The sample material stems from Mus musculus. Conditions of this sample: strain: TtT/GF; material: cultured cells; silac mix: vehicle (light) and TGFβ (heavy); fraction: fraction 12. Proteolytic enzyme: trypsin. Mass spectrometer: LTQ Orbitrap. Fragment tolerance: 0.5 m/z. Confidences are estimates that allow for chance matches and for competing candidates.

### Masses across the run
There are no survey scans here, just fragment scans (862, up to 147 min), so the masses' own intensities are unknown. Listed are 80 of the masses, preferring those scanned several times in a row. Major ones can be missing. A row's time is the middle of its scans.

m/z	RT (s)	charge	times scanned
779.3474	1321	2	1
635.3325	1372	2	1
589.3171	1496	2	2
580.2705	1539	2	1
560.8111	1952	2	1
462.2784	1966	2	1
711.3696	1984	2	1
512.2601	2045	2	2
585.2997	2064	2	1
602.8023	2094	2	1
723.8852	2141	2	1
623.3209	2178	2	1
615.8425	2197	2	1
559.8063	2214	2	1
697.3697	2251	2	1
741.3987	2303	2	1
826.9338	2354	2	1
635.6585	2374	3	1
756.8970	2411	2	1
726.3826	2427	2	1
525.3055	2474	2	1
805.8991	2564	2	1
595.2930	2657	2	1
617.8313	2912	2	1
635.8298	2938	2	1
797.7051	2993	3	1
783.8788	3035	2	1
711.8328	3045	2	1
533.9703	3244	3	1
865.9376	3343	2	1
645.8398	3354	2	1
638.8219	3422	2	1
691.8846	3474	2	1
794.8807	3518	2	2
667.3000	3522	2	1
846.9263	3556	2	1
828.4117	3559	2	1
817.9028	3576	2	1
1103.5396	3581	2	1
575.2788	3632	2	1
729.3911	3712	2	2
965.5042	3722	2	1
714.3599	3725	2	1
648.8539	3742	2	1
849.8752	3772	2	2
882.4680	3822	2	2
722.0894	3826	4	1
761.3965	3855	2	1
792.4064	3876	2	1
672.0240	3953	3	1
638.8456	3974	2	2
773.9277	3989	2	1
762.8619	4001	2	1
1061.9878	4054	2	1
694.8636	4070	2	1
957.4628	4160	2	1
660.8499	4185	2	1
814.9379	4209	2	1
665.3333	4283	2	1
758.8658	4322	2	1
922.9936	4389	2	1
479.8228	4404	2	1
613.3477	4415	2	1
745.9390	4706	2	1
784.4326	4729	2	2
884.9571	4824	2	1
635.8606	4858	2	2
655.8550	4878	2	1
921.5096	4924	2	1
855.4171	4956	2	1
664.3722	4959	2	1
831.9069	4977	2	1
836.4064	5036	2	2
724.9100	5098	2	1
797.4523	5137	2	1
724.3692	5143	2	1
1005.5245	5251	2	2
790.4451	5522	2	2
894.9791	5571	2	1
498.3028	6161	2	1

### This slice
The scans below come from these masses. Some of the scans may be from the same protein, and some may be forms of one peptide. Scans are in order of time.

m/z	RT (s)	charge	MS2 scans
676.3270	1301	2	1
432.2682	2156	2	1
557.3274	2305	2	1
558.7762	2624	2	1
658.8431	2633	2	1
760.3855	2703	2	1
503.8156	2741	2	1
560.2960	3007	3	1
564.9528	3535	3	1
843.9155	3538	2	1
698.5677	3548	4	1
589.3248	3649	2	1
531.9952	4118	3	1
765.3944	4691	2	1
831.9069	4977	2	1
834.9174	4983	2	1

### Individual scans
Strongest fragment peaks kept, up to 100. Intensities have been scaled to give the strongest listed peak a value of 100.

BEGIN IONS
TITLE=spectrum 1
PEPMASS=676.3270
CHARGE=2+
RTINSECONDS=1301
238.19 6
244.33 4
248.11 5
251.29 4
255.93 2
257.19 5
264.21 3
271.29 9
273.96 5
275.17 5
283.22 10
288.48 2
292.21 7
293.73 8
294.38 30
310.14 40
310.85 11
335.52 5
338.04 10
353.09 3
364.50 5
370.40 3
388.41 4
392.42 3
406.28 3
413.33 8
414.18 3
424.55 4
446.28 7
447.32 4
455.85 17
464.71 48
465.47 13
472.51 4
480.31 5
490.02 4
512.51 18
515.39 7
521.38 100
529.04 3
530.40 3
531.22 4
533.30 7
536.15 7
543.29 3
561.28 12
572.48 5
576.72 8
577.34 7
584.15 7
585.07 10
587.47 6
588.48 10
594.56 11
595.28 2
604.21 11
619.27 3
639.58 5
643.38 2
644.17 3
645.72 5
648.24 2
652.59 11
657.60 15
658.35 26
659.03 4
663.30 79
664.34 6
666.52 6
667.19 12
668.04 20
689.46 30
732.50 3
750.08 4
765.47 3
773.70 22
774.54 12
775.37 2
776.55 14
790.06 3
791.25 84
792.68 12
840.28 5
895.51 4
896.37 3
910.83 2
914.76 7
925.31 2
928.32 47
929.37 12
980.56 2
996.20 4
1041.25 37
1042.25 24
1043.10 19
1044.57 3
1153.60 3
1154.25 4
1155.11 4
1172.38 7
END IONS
First choice: YFLHQSHEER[Label:13C(6)]
Conf.: 99%
What each peak is:
ion	m/z
a2	283.22
y2-H2O	292.21
y2	310.14
b2	310.85
b3-H2O	406.28
y7-H2O(2+)	455.85
y7(2+)	464.71
y8(2+)	521.38
a4	533.30
b4-H2O	543.29
b4	561.28
y5	663.30
y5 M+1	664.34
precursor-H2O(2+)	667.19
b5	689.46
b6	776.55
y6	791.25
y7	928.32
y7 M+1	929.37
y8	1041.25
y8 M+1	1042.25

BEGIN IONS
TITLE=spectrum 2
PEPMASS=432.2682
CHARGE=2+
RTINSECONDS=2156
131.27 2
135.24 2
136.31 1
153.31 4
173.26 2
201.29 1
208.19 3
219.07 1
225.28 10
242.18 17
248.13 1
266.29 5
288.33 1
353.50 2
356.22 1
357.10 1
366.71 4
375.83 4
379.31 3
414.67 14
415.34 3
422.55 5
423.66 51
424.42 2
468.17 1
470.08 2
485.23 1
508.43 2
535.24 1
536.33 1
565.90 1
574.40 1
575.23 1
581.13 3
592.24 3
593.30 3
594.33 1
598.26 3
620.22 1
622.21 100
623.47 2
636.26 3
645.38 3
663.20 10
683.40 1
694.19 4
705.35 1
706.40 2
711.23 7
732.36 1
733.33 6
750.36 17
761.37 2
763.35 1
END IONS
First choice: LQNEILK[Label:13C(6)]
Conf.: 99%
What each peak is:
ion	m/z
b2-NH3	225.28
b2	242.18
y2	266.29
y6(2+)	375.83
y3	379.31
precursor-H2O(2+)	423.66
y4	508.43
b5-NH3	581.13
b5	598.26
y5	622.21
b6	711.23
y6-NH3	733.33
y6	750.36

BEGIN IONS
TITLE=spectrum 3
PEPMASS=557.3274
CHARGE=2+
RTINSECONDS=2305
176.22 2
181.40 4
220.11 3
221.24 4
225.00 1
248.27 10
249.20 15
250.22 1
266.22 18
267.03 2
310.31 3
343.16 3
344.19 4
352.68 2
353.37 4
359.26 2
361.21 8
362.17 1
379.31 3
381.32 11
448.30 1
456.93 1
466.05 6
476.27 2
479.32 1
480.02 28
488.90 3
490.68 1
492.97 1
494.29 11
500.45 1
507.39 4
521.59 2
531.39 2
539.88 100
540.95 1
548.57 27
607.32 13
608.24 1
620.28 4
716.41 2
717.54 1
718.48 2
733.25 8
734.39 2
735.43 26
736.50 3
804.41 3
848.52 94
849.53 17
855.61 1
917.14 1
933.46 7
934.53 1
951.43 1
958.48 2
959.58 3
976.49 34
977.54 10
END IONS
First choice: HQLQLLAER[Label:13C(6)]
Conf.: 99%
What each peak is:
ion	m/z
b2-NH3	249.20
b2	266.22
y2	310.31
b3-H2O	361.21
b3	379.31
y3	381.32
y8-H2O(2+)	480.02
y8(2+)	488.90
y4	494.29
b4	507.39
precursor-H2O(2+)	548.57
y5	607.32
y5 M+1	608.24
b5	620.28
y6-NH3	718.48
b6	733.25
b6 M+1	734.39
y6	735.43
y6 M+1	736.50
b7	804.41
y7	848.52
y7 M+1	849.53
b8	933.46
b8 M+1	934.53
y8-NH3	959.58
y8	976.49
y8 M+1	977.54

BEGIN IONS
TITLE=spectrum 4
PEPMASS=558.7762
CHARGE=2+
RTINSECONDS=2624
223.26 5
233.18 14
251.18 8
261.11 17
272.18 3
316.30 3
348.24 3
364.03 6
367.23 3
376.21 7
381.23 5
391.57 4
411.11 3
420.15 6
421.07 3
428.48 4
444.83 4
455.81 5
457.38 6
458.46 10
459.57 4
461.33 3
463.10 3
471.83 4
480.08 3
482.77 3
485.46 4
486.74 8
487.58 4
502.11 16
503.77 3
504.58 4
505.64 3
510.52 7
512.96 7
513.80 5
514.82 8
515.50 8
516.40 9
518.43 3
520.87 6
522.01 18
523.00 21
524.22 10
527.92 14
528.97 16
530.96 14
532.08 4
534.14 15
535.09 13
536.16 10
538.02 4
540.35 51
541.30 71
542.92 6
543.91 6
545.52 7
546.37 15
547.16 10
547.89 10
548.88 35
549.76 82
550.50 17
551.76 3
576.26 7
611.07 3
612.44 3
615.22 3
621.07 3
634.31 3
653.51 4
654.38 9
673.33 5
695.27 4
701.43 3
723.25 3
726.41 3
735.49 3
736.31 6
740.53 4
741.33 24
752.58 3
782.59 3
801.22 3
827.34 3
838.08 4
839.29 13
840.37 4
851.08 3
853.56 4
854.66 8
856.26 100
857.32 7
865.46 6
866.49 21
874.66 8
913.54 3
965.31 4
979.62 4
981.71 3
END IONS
First choice: LFDSIC[Carbamidomethyl]NNK[Label:13C(6)]
Conf.: 99%
What each peak is:
ion	m/z
a2	233.18
b2	261.11
a3	348.24
b3	376.21
y3	381.23
b4	463.10
y8(2+)	502.11
y4	541.30
precursor-H2O(2+)	549.76
b5	576.26
y5	654.38
b6	736.31
y6	741.33
y7-NH3	839.29
y7-NH3 M+1	840.37
y7	856.26
y7 M+1	857.32

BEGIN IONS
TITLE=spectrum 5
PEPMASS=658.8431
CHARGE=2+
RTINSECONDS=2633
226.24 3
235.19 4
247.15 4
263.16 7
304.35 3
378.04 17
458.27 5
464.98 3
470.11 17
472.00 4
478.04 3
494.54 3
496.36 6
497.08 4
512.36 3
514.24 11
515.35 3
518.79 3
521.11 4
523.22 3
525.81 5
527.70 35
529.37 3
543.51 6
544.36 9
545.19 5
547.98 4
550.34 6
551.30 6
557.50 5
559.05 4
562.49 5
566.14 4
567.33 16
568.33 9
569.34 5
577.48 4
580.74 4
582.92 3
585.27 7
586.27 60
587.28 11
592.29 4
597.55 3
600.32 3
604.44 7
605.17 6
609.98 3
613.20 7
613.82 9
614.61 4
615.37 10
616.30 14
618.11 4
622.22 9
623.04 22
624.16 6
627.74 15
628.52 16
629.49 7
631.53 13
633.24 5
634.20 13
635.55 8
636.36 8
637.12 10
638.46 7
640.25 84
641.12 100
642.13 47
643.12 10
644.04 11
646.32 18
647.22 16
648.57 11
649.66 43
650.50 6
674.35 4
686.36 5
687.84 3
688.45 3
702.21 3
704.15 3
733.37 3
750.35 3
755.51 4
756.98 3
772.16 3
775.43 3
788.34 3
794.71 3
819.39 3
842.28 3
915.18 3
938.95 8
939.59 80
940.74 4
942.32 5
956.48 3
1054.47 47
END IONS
First choice: VYDPSTSSLSVR[Label:13C(6)]
Conf.: 60%
Other possibilities: none of these [40%]
What each peak is:
ion	m/z
a2	235.19
b3	378.04
y10(2+)	527.70
b5-H2O	544.36
y5	567.33
y6-H2O	636.36
precursor-H2O(2+)	649.66
b7	750.35
y7	755.51
b8-H2O	819.39
y9	939.59
y9 M+1	940.74
y10	1054.47

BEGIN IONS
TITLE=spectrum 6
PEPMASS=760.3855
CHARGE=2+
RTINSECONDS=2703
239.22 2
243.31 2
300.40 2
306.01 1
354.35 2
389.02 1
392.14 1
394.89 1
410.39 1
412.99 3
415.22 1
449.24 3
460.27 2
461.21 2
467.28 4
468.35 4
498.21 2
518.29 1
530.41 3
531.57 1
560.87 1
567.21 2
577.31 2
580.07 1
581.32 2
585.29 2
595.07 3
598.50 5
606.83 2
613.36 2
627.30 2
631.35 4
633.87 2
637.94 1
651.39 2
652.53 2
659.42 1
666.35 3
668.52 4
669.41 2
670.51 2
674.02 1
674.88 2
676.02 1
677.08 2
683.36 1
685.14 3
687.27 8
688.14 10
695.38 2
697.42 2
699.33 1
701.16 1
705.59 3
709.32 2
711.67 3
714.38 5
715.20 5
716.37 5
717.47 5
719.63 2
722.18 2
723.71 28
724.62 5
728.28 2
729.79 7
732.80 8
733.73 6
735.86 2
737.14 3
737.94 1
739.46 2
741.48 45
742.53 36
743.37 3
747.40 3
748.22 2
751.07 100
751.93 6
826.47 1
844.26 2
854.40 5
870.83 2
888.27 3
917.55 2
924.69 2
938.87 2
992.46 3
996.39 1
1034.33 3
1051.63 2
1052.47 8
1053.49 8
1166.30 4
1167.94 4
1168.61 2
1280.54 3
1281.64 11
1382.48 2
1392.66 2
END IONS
First choice: HTLDGAAC[Carbamidomethyl]LLNSNK[Label:13C(6)]
Conf.: 99%
What each peak is:
ion	m/z
b4-H2O	449.24
b4	467.28
b6-H2O	577.31
y5	581.32
b7	666.35
precursor-H2O(2+)	751.07
y7	854.40
b10	1052.47
y10	1053.49
y11	1168.61
y12	1281.64

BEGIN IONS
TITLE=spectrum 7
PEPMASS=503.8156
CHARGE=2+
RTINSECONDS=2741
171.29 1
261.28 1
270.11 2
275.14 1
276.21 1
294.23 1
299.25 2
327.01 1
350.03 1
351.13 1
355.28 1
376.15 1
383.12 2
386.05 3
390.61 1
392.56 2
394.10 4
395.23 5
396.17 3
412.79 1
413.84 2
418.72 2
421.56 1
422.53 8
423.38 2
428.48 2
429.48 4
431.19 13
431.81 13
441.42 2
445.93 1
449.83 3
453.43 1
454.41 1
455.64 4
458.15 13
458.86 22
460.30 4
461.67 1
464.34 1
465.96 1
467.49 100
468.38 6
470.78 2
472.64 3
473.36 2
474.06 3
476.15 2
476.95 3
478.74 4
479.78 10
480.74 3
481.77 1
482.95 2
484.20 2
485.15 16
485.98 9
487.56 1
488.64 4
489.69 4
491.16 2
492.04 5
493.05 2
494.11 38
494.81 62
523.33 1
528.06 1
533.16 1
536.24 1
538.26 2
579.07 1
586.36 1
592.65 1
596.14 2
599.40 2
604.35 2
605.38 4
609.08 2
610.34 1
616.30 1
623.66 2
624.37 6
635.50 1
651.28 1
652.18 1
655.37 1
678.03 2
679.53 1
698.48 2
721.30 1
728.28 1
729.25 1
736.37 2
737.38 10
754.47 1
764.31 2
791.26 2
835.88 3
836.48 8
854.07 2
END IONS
First choice: VAVLETQLK[Label:13C(6)]
Conf.: 95%
What each peak is:
ion	m/z
y3	394.10
precursor-H2O(2+)	494.81
y5	624.37
y6	737.38
y7	836.48

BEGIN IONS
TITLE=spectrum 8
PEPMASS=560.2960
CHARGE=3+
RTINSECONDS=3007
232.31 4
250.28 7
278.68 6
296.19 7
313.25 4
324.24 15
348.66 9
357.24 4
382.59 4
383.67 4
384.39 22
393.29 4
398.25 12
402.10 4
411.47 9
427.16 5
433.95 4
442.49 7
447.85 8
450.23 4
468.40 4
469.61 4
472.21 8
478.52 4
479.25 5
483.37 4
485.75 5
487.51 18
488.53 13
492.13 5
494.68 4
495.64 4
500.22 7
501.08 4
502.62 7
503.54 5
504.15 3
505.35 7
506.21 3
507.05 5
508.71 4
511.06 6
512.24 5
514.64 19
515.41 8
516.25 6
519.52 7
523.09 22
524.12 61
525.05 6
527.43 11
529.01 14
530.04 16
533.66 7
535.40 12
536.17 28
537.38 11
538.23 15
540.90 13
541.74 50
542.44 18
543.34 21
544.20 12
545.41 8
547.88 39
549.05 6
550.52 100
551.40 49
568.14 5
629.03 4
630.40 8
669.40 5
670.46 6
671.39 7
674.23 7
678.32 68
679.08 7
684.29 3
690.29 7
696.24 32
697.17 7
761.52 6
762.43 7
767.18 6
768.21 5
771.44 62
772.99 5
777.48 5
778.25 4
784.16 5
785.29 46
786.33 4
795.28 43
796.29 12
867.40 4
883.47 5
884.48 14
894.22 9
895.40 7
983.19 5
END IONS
First choice: HWPFQVVNDGDK[Label:13C(6)]PK[Label:13C(6)]
Conf.: 99%
What each peak is:
ion	m/z
b2	324.24
b5(2+)	348.66
y3	384.39
b6(2+)	398.25
y13(3+)	514.64
y5-H2O	538.23
b4	568.14
y6	671.39
y12(2+)	678.32
b5	696.24
b5 M+1	697.17
y13(2+)	771.44
y7	785.29
y7 M+1	786.33
b6	795.28
b6 M+1	796.29
y8	884.48
b7	894.22

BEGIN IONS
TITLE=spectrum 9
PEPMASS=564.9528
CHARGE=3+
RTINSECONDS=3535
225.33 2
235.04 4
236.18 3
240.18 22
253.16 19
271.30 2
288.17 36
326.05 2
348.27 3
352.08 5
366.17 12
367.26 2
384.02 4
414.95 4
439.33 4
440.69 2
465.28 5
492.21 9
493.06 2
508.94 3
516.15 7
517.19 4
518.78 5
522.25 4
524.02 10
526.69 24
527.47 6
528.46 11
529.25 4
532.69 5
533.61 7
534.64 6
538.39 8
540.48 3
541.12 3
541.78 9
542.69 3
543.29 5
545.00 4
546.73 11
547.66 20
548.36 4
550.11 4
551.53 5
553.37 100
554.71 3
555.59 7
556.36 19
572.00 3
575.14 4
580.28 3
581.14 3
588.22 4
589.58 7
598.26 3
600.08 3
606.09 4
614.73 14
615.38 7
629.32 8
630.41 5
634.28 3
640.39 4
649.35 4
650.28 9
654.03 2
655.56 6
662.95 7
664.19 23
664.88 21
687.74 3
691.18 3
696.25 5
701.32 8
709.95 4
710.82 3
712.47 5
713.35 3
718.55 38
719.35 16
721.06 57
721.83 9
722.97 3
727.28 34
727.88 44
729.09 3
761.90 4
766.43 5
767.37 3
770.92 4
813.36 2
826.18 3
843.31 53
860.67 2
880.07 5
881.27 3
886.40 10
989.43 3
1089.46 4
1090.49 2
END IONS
First choice: DHLVNAYNHLFESK[Label:13C(6)]
Conf.: 99%
What each peak is:
ion	m/z
y2	240.18
b2	253.16
b3	366.17
b3 M+1	367.26
b4	465.28
b9-H2O(2+)	524.02
y13(3+)	526.69
y10(2+)	614.73
y5	629.32
b6	650.28
y11(2+)	664.19
b12-H2O(2+)	718.55
y12(2+)	721.06
b12(2+)	727.28
y6	766.43
b7	813.36

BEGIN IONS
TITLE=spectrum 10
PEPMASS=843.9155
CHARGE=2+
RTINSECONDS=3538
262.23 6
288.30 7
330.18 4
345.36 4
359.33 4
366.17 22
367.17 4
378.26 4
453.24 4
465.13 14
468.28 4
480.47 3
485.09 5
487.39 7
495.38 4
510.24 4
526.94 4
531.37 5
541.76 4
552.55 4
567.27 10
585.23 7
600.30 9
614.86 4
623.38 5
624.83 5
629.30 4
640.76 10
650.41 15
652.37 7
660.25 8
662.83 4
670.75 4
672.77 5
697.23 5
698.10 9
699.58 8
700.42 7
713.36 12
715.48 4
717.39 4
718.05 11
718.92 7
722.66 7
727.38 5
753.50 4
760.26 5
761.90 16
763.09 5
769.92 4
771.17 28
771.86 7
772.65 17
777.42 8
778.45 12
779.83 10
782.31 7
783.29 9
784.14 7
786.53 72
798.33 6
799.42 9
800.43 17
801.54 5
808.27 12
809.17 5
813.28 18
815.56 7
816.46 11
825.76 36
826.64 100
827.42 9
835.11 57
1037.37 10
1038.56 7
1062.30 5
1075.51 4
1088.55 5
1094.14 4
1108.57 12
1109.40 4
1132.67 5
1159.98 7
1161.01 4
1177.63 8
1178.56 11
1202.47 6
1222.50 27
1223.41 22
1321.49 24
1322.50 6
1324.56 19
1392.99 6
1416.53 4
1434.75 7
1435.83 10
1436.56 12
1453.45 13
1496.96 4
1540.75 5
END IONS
Compared with scan 9, the neutral mass is about 6.02 Da lighter. The peaks in common include scan 9's b3, b4, b6 and b7. Shifted by that mass, divided by the ion's charge: scan 9's y5 to 623.38, y6 to 760.26, y12(2+) to 718.05.
First choice: DHLVNAYNHLFESK
Conf.: 99%
What each peak is:
ion	m/z
b3	366.17
b3 M+1	367.17
b4	465.13
y4	510.24
y5	623.38
b6	650.41
y12(2+)	718.05
y6	760.26
y13-H2O(2+)	777.42
y13(2+)	786.53
b7	813.28
precursor-H2O(2+)	835.11
y8	1037.37
y8 M+1	1038.56
y9	1108.57
y9 M+1	1109.40
b10	1177.63
y10	1222.50
y10 M+1	1223.41
y11	1321.49
y11 M+1	1322.50
b11	1324.56
y12	1434.75
b12-NH3	1436.56
b12	1453.45
b13	1540.75

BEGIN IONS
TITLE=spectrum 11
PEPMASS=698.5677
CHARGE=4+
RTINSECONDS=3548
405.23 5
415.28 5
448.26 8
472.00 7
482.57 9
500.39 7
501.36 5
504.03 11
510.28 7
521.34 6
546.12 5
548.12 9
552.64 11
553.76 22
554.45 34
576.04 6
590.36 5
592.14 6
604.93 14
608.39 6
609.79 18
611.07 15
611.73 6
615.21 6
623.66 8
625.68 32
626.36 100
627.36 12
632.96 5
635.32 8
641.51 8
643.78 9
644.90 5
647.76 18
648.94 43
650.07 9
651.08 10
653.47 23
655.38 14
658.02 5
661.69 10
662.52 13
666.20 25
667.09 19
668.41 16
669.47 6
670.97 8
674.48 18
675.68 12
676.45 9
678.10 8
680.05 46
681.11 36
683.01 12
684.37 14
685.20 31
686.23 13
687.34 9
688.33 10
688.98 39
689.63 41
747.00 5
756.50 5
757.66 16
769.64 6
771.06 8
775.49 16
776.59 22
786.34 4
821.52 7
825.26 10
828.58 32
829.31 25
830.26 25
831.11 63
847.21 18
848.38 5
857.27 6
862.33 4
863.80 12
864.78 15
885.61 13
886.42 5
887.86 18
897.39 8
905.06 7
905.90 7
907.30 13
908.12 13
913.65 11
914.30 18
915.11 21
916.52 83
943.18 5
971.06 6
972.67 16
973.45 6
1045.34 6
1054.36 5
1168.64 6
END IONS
First choice: QATYGYYLGNPAEFHDSSDHHTFK[Label:13C(6)]
Conf.: 99%
What each peak is:
ion	m/z
y14(3+)	554.45
b12-H2O(2+)	641.51
y17(3+)	648.94
b6-H2O	666.20
b6	684.37
y12(2+)	747.00
b7-H2O	829.31
y14(2+)	831.11
y15(2+)	887.86
b16(2+)	914.30
y16(2+)	916.52

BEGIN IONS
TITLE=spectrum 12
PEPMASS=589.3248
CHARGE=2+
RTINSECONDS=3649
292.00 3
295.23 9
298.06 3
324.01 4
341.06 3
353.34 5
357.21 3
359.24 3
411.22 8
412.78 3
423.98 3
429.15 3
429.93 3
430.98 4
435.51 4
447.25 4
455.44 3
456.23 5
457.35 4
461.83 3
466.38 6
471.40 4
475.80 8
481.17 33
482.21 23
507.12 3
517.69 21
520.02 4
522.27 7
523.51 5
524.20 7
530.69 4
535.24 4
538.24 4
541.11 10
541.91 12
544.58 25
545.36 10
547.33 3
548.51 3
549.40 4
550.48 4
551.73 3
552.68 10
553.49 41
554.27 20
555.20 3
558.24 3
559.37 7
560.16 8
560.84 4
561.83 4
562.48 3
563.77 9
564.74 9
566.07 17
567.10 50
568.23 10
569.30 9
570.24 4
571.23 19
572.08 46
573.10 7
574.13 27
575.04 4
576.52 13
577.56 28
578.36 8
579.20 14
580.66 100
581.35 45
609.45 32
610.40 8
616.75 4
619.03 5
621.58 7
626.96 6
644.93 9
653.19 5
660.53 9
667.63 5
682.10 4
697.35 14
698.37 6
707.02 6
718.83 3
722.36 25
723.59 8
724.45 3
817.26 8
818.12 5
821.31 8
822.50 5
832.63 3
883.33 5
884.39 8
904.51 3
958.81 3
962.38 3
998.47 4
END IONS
First choice: LDQVLQWNR[Label:13C(6)]
Conf.: 95%
What each peak is:
ion	m/z
y2	295.23
b3	357.21
b4	456.23
y3	481.17
precursor-H2O(2+)	580.66
y4	609.45
y4 M+1	610.40
b6	697.35
b6 M+1	698.37
y5	722.36

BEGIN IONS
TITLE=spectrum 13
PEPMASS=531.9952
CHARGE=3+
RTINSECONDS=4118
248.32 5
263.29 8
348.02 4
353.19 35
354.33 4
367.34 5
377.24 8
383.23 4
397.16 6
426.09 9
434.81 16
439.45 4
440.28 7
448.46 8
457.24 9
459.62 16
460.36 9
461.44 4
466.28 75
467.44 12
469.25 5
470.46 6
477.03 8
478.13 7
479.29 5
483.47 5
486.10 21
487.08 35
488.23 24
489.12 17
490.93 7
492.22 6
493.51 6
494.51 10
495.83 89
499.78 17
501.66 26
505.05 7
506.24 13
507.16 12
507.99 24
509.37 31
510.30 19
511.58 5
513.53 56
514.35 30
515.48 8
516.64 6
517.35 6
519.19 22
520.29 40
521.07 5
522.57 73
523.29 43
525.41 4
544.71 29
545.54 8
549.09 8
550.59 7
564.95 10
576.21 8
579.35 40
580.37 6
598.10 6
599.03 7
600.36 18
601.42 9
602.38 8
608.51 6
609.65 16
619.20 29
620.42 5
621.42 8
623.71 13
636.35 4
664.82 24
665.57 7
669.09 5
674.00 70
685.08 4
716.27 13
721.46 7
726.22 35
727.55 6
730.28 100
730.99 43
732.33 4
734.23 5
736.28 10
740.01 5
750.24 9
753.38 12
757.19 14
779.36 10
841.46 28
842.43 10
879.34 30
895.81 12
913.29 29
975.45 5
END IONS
First choice: K[Label:13C(6)]IEEIK[Label:13C(6)]DFLLTAR[Label:13C(6)]
Conf.: 99%
What each peak is:
ion	m/z
b2	248.32
y3	353.19
y3 M+1	354.33
b7(2+)	434.81
y4	466.28
y4 M+1	467.44
b4	506.24
b9(2+)	564.95
y5	579.35
y5 M+1	580.37
y10(2+)	609.65
b10(2+)	621.42
y11(2+)	674.00
y12(2+)	730.28
b6	753.38
y7	841.46
y7 M+1	842.43

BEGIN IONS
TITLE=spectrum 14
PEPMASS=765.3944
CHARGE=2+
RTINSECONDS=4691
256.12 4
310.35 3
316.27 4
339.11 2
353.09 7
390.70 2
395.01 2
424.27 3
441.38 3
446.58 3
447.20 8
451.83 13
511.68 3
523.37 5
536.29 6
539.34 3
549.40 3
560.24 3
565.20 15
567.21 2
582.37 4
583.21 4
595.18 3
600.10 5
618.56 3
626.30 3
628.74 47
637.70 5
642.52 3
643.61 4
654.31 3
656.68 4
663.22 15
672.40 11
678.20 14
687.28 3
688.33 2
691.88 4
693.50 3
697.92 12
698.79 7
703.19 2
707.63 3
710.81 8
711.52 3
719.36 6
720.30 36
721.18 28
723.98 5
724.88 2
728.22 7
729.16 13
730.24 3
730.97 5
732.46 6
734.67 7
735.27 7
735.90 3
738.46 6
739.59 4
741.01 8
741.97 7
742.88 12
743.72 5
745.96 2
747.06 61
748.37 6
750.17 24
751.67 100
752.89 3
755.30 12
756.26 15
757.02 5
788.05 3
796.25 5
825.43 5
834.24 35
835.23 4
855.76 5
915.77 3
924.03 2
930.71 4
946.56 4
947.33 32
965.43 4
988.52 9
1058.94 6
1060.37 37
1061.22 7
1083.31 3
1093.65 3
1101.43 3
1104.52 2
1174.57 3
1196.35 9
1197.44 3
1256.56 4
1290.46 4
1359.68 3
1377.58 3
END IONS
First choice: EGSPVLLNC[Carbamidomethyl]LMYK[Label:13C(6)]
Conf.: 99%
What each peak is:
ion	m/z
b4-H2O	353.09
y3	447.20
y4	560.24
b6-H2O	565.20
y10(2+)	628.74
y11-H2O(2+)	663.22
y11(2+)	672.40
b7-H2O	678.20
y5-NH3	703.19
y5	720.30
precursor-H2O(2+)	756.26
y6	834.24
y6 M+1	835.23
y7	947.33
y8	1060.37
y8 M+1	1061.22
b10	1083.31
b11-H2O	1196.35
y10	1256.56
b12	1377.58

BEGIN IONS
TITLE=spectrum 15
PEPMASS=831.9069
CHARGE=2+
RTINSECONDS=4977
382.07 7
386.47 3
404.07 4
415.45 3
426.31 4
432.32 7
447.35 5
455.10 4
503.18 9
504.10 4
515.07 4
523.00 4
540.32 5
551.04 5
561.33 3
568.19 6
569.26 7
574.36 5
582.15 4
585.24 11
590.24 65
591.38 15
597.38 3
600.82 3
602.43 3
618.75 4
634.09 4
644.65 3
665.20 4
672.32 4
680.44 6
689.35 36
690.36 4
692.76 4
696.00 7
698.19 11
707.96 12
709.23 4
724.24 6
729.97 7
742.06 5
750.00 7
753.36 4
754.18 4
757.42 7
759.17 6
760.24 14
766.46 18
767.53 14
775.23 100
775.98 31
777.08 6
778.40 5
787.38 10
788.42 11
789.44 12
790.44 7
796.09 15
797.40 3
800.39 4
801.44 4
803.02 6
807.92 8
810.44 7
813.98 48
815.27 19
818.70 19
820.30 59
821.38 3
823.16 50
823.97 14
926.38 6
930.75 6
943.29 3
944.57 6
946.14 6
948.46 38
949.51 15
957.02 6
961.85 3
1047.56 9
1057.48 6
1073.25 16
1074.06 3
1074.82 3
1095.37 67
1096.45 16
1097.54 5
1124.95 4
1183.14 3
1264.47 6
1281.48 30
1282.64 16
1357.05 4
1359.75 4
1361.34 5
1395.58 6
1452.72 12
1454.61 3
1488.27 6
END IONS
First choice: IPGNWFQMVSAQER
Conf.: 99%
What each peak is:
ion	m/z
b4	382.07
y3	432.32
y4	503.18
y4 M+1	504.10
a5	540.32
b5	568.19
y5	590.24
y5 M+1	591.38
y6-NH3	672.32
y6	689.35
y6 M+1	690.36
b6-NH3 or y11(2+)	698.19
y13-H2O(2+)	766.46
y13(2+)	775.23
a7	815.27
y7	820.30
y7 M+1	821.38
precursor-H2O(2+)	823.16
y8	948.46
y8 M+1	949.51
b9	1073.25
b9 M+1	1074.06
y9	1095.37
y9 M+1	1096.45
y10-NH3	1264.47
y10	1281.48
y10 M+1	1282.64
b12	1359.75
y11	1395.58
y12	1452.72

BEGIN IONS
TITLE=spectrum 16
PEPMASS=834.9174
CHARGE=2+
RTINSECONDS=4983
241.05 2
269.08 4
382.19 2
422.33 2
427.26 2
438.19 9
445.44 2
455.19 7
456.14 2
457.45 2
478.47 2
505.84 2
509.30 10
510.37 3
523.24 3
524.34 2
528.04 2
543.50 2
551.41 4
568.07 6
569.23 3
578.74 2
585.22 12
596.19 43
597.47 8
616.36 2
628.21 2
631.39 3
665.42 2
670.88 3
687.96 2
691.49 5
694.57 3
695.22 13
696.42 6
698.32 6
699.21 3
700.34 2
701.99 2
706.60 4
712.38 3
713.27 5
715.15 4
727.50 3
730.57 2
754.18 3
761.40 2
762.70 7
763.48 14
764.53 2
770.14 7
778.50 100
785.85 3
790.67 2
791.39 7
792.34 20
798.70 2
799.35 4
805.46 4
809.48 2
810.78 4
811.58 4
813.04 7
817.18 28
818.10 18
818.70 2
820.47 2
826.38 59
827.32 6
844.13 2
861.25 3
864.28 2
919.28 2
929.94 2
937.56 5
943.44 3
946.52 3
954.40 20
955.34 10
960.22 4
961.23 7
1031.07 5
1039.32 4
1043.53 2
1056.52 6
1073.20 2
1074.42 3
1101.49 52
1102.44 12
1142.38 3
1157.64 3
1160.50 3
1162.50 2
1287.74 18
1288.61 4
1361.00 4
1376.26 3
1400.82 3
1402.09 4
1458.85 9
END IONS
Relative to scan 15, the neutral mass is about 6.02 Da heavier. Shared peaks include that scan's b4. Shifted by that mass: that scan's y3 to 438.19, y4 to 509.30, y5 to 596.19, y6 to 695.22, y7 to 826.38.
First choice: IPGNWFQMVSAQER[Label:13C(6)]
Conf.: 99%
What each peak is:
ion	m/z
b4	382.19
y3	438.19
y4	509.30
y4 M+1	510.37
y5	596.19
y6	695.22
b6-NH3	698.32
b6-NH3 M+1	699.21
y13(2+)	778.50
y7	826.38
y7 M+1	827.32
y8	954.40
y8 M+1	955.34
b9-NH3	1056.52
y9	1101.49
y9 M+1	1102.44
b10	1160.50
y10	1287.74
y10 M+1	1288.61
y12	1458.85

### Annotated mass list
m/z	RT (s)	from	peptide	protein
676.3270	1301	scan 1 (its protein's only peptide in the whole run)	YFLHQSHEER[Label:13C(6)]	Fth1 (rests on one peptide)
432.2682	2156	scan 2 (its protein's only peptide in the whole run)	LQNEILK[Label:13C(6)]	Ckap4 (rests on one peptide)
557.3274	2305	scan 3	HQLQLLAER[Label:13C(6)]	Qars1
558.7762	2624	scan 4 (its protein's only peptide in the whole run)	LFDSIC[Carbamidomethyl]NNK[Label:13C(6)]	Gnai2 (or a close relative) (rests on one peptide)
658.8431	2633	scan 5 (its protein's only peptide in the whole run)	VYDPSTSSLSVR[Label:13C(6)] (uncertain)	Col12a1, if the peptide is right (rests on one peptide)
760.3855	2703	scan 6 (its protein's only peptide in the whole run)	HTLDGAAC[Carbamidomethyl]LLNSNK[Label:13C(6)]	Mob4 (rests on one peptide)
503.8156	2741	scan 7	VAVLETQLK[Label:13C(6)]	Kank2
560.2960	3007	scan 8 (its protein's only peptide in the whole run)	HWPFQVVNDGDK[Label:13C(6)]PK[Label:13C(6)]	Hspa1a (or a close relative) (rests on one peptide)
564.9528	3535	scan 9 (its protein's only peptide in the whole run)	DHLVNAYNHLFESK[Label:13C(6)]	Fkbp3 (rests on one peptide)
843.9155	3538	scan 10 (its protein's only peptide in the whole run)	DHLVNAYNHLFESK	Fkbp3 (rests on one peptide)
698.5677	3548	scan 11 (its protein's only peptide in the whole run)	QATYGYYLGNPAEFHDSSDHHTFK[Label:13C(6)]	Rcn1 (rests on one peptide)
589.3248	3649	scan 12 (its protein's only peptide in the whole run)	LDQVLQWNR[Label:13C(6)]	Esyt1 (rests on one peptide)
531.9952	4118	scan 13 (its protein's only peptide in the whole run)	K[Label:13C(6)]IEEIK[Label:13C(6)]DFLLTAR[Label:13C(6)]	Rpl38 (rests on one peptide)
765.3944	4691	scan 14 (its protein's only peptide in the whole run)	EGSPVLLNC[Carbamidomethyl]LMYK[Label:13C(6)]	Stt3a (rests on one peptide)
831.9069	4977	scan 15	IPGNWFQMVSAQER	Flnc
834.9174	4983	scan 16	IPGNWFQMVSAQER[Label:13C(6)]	Flnc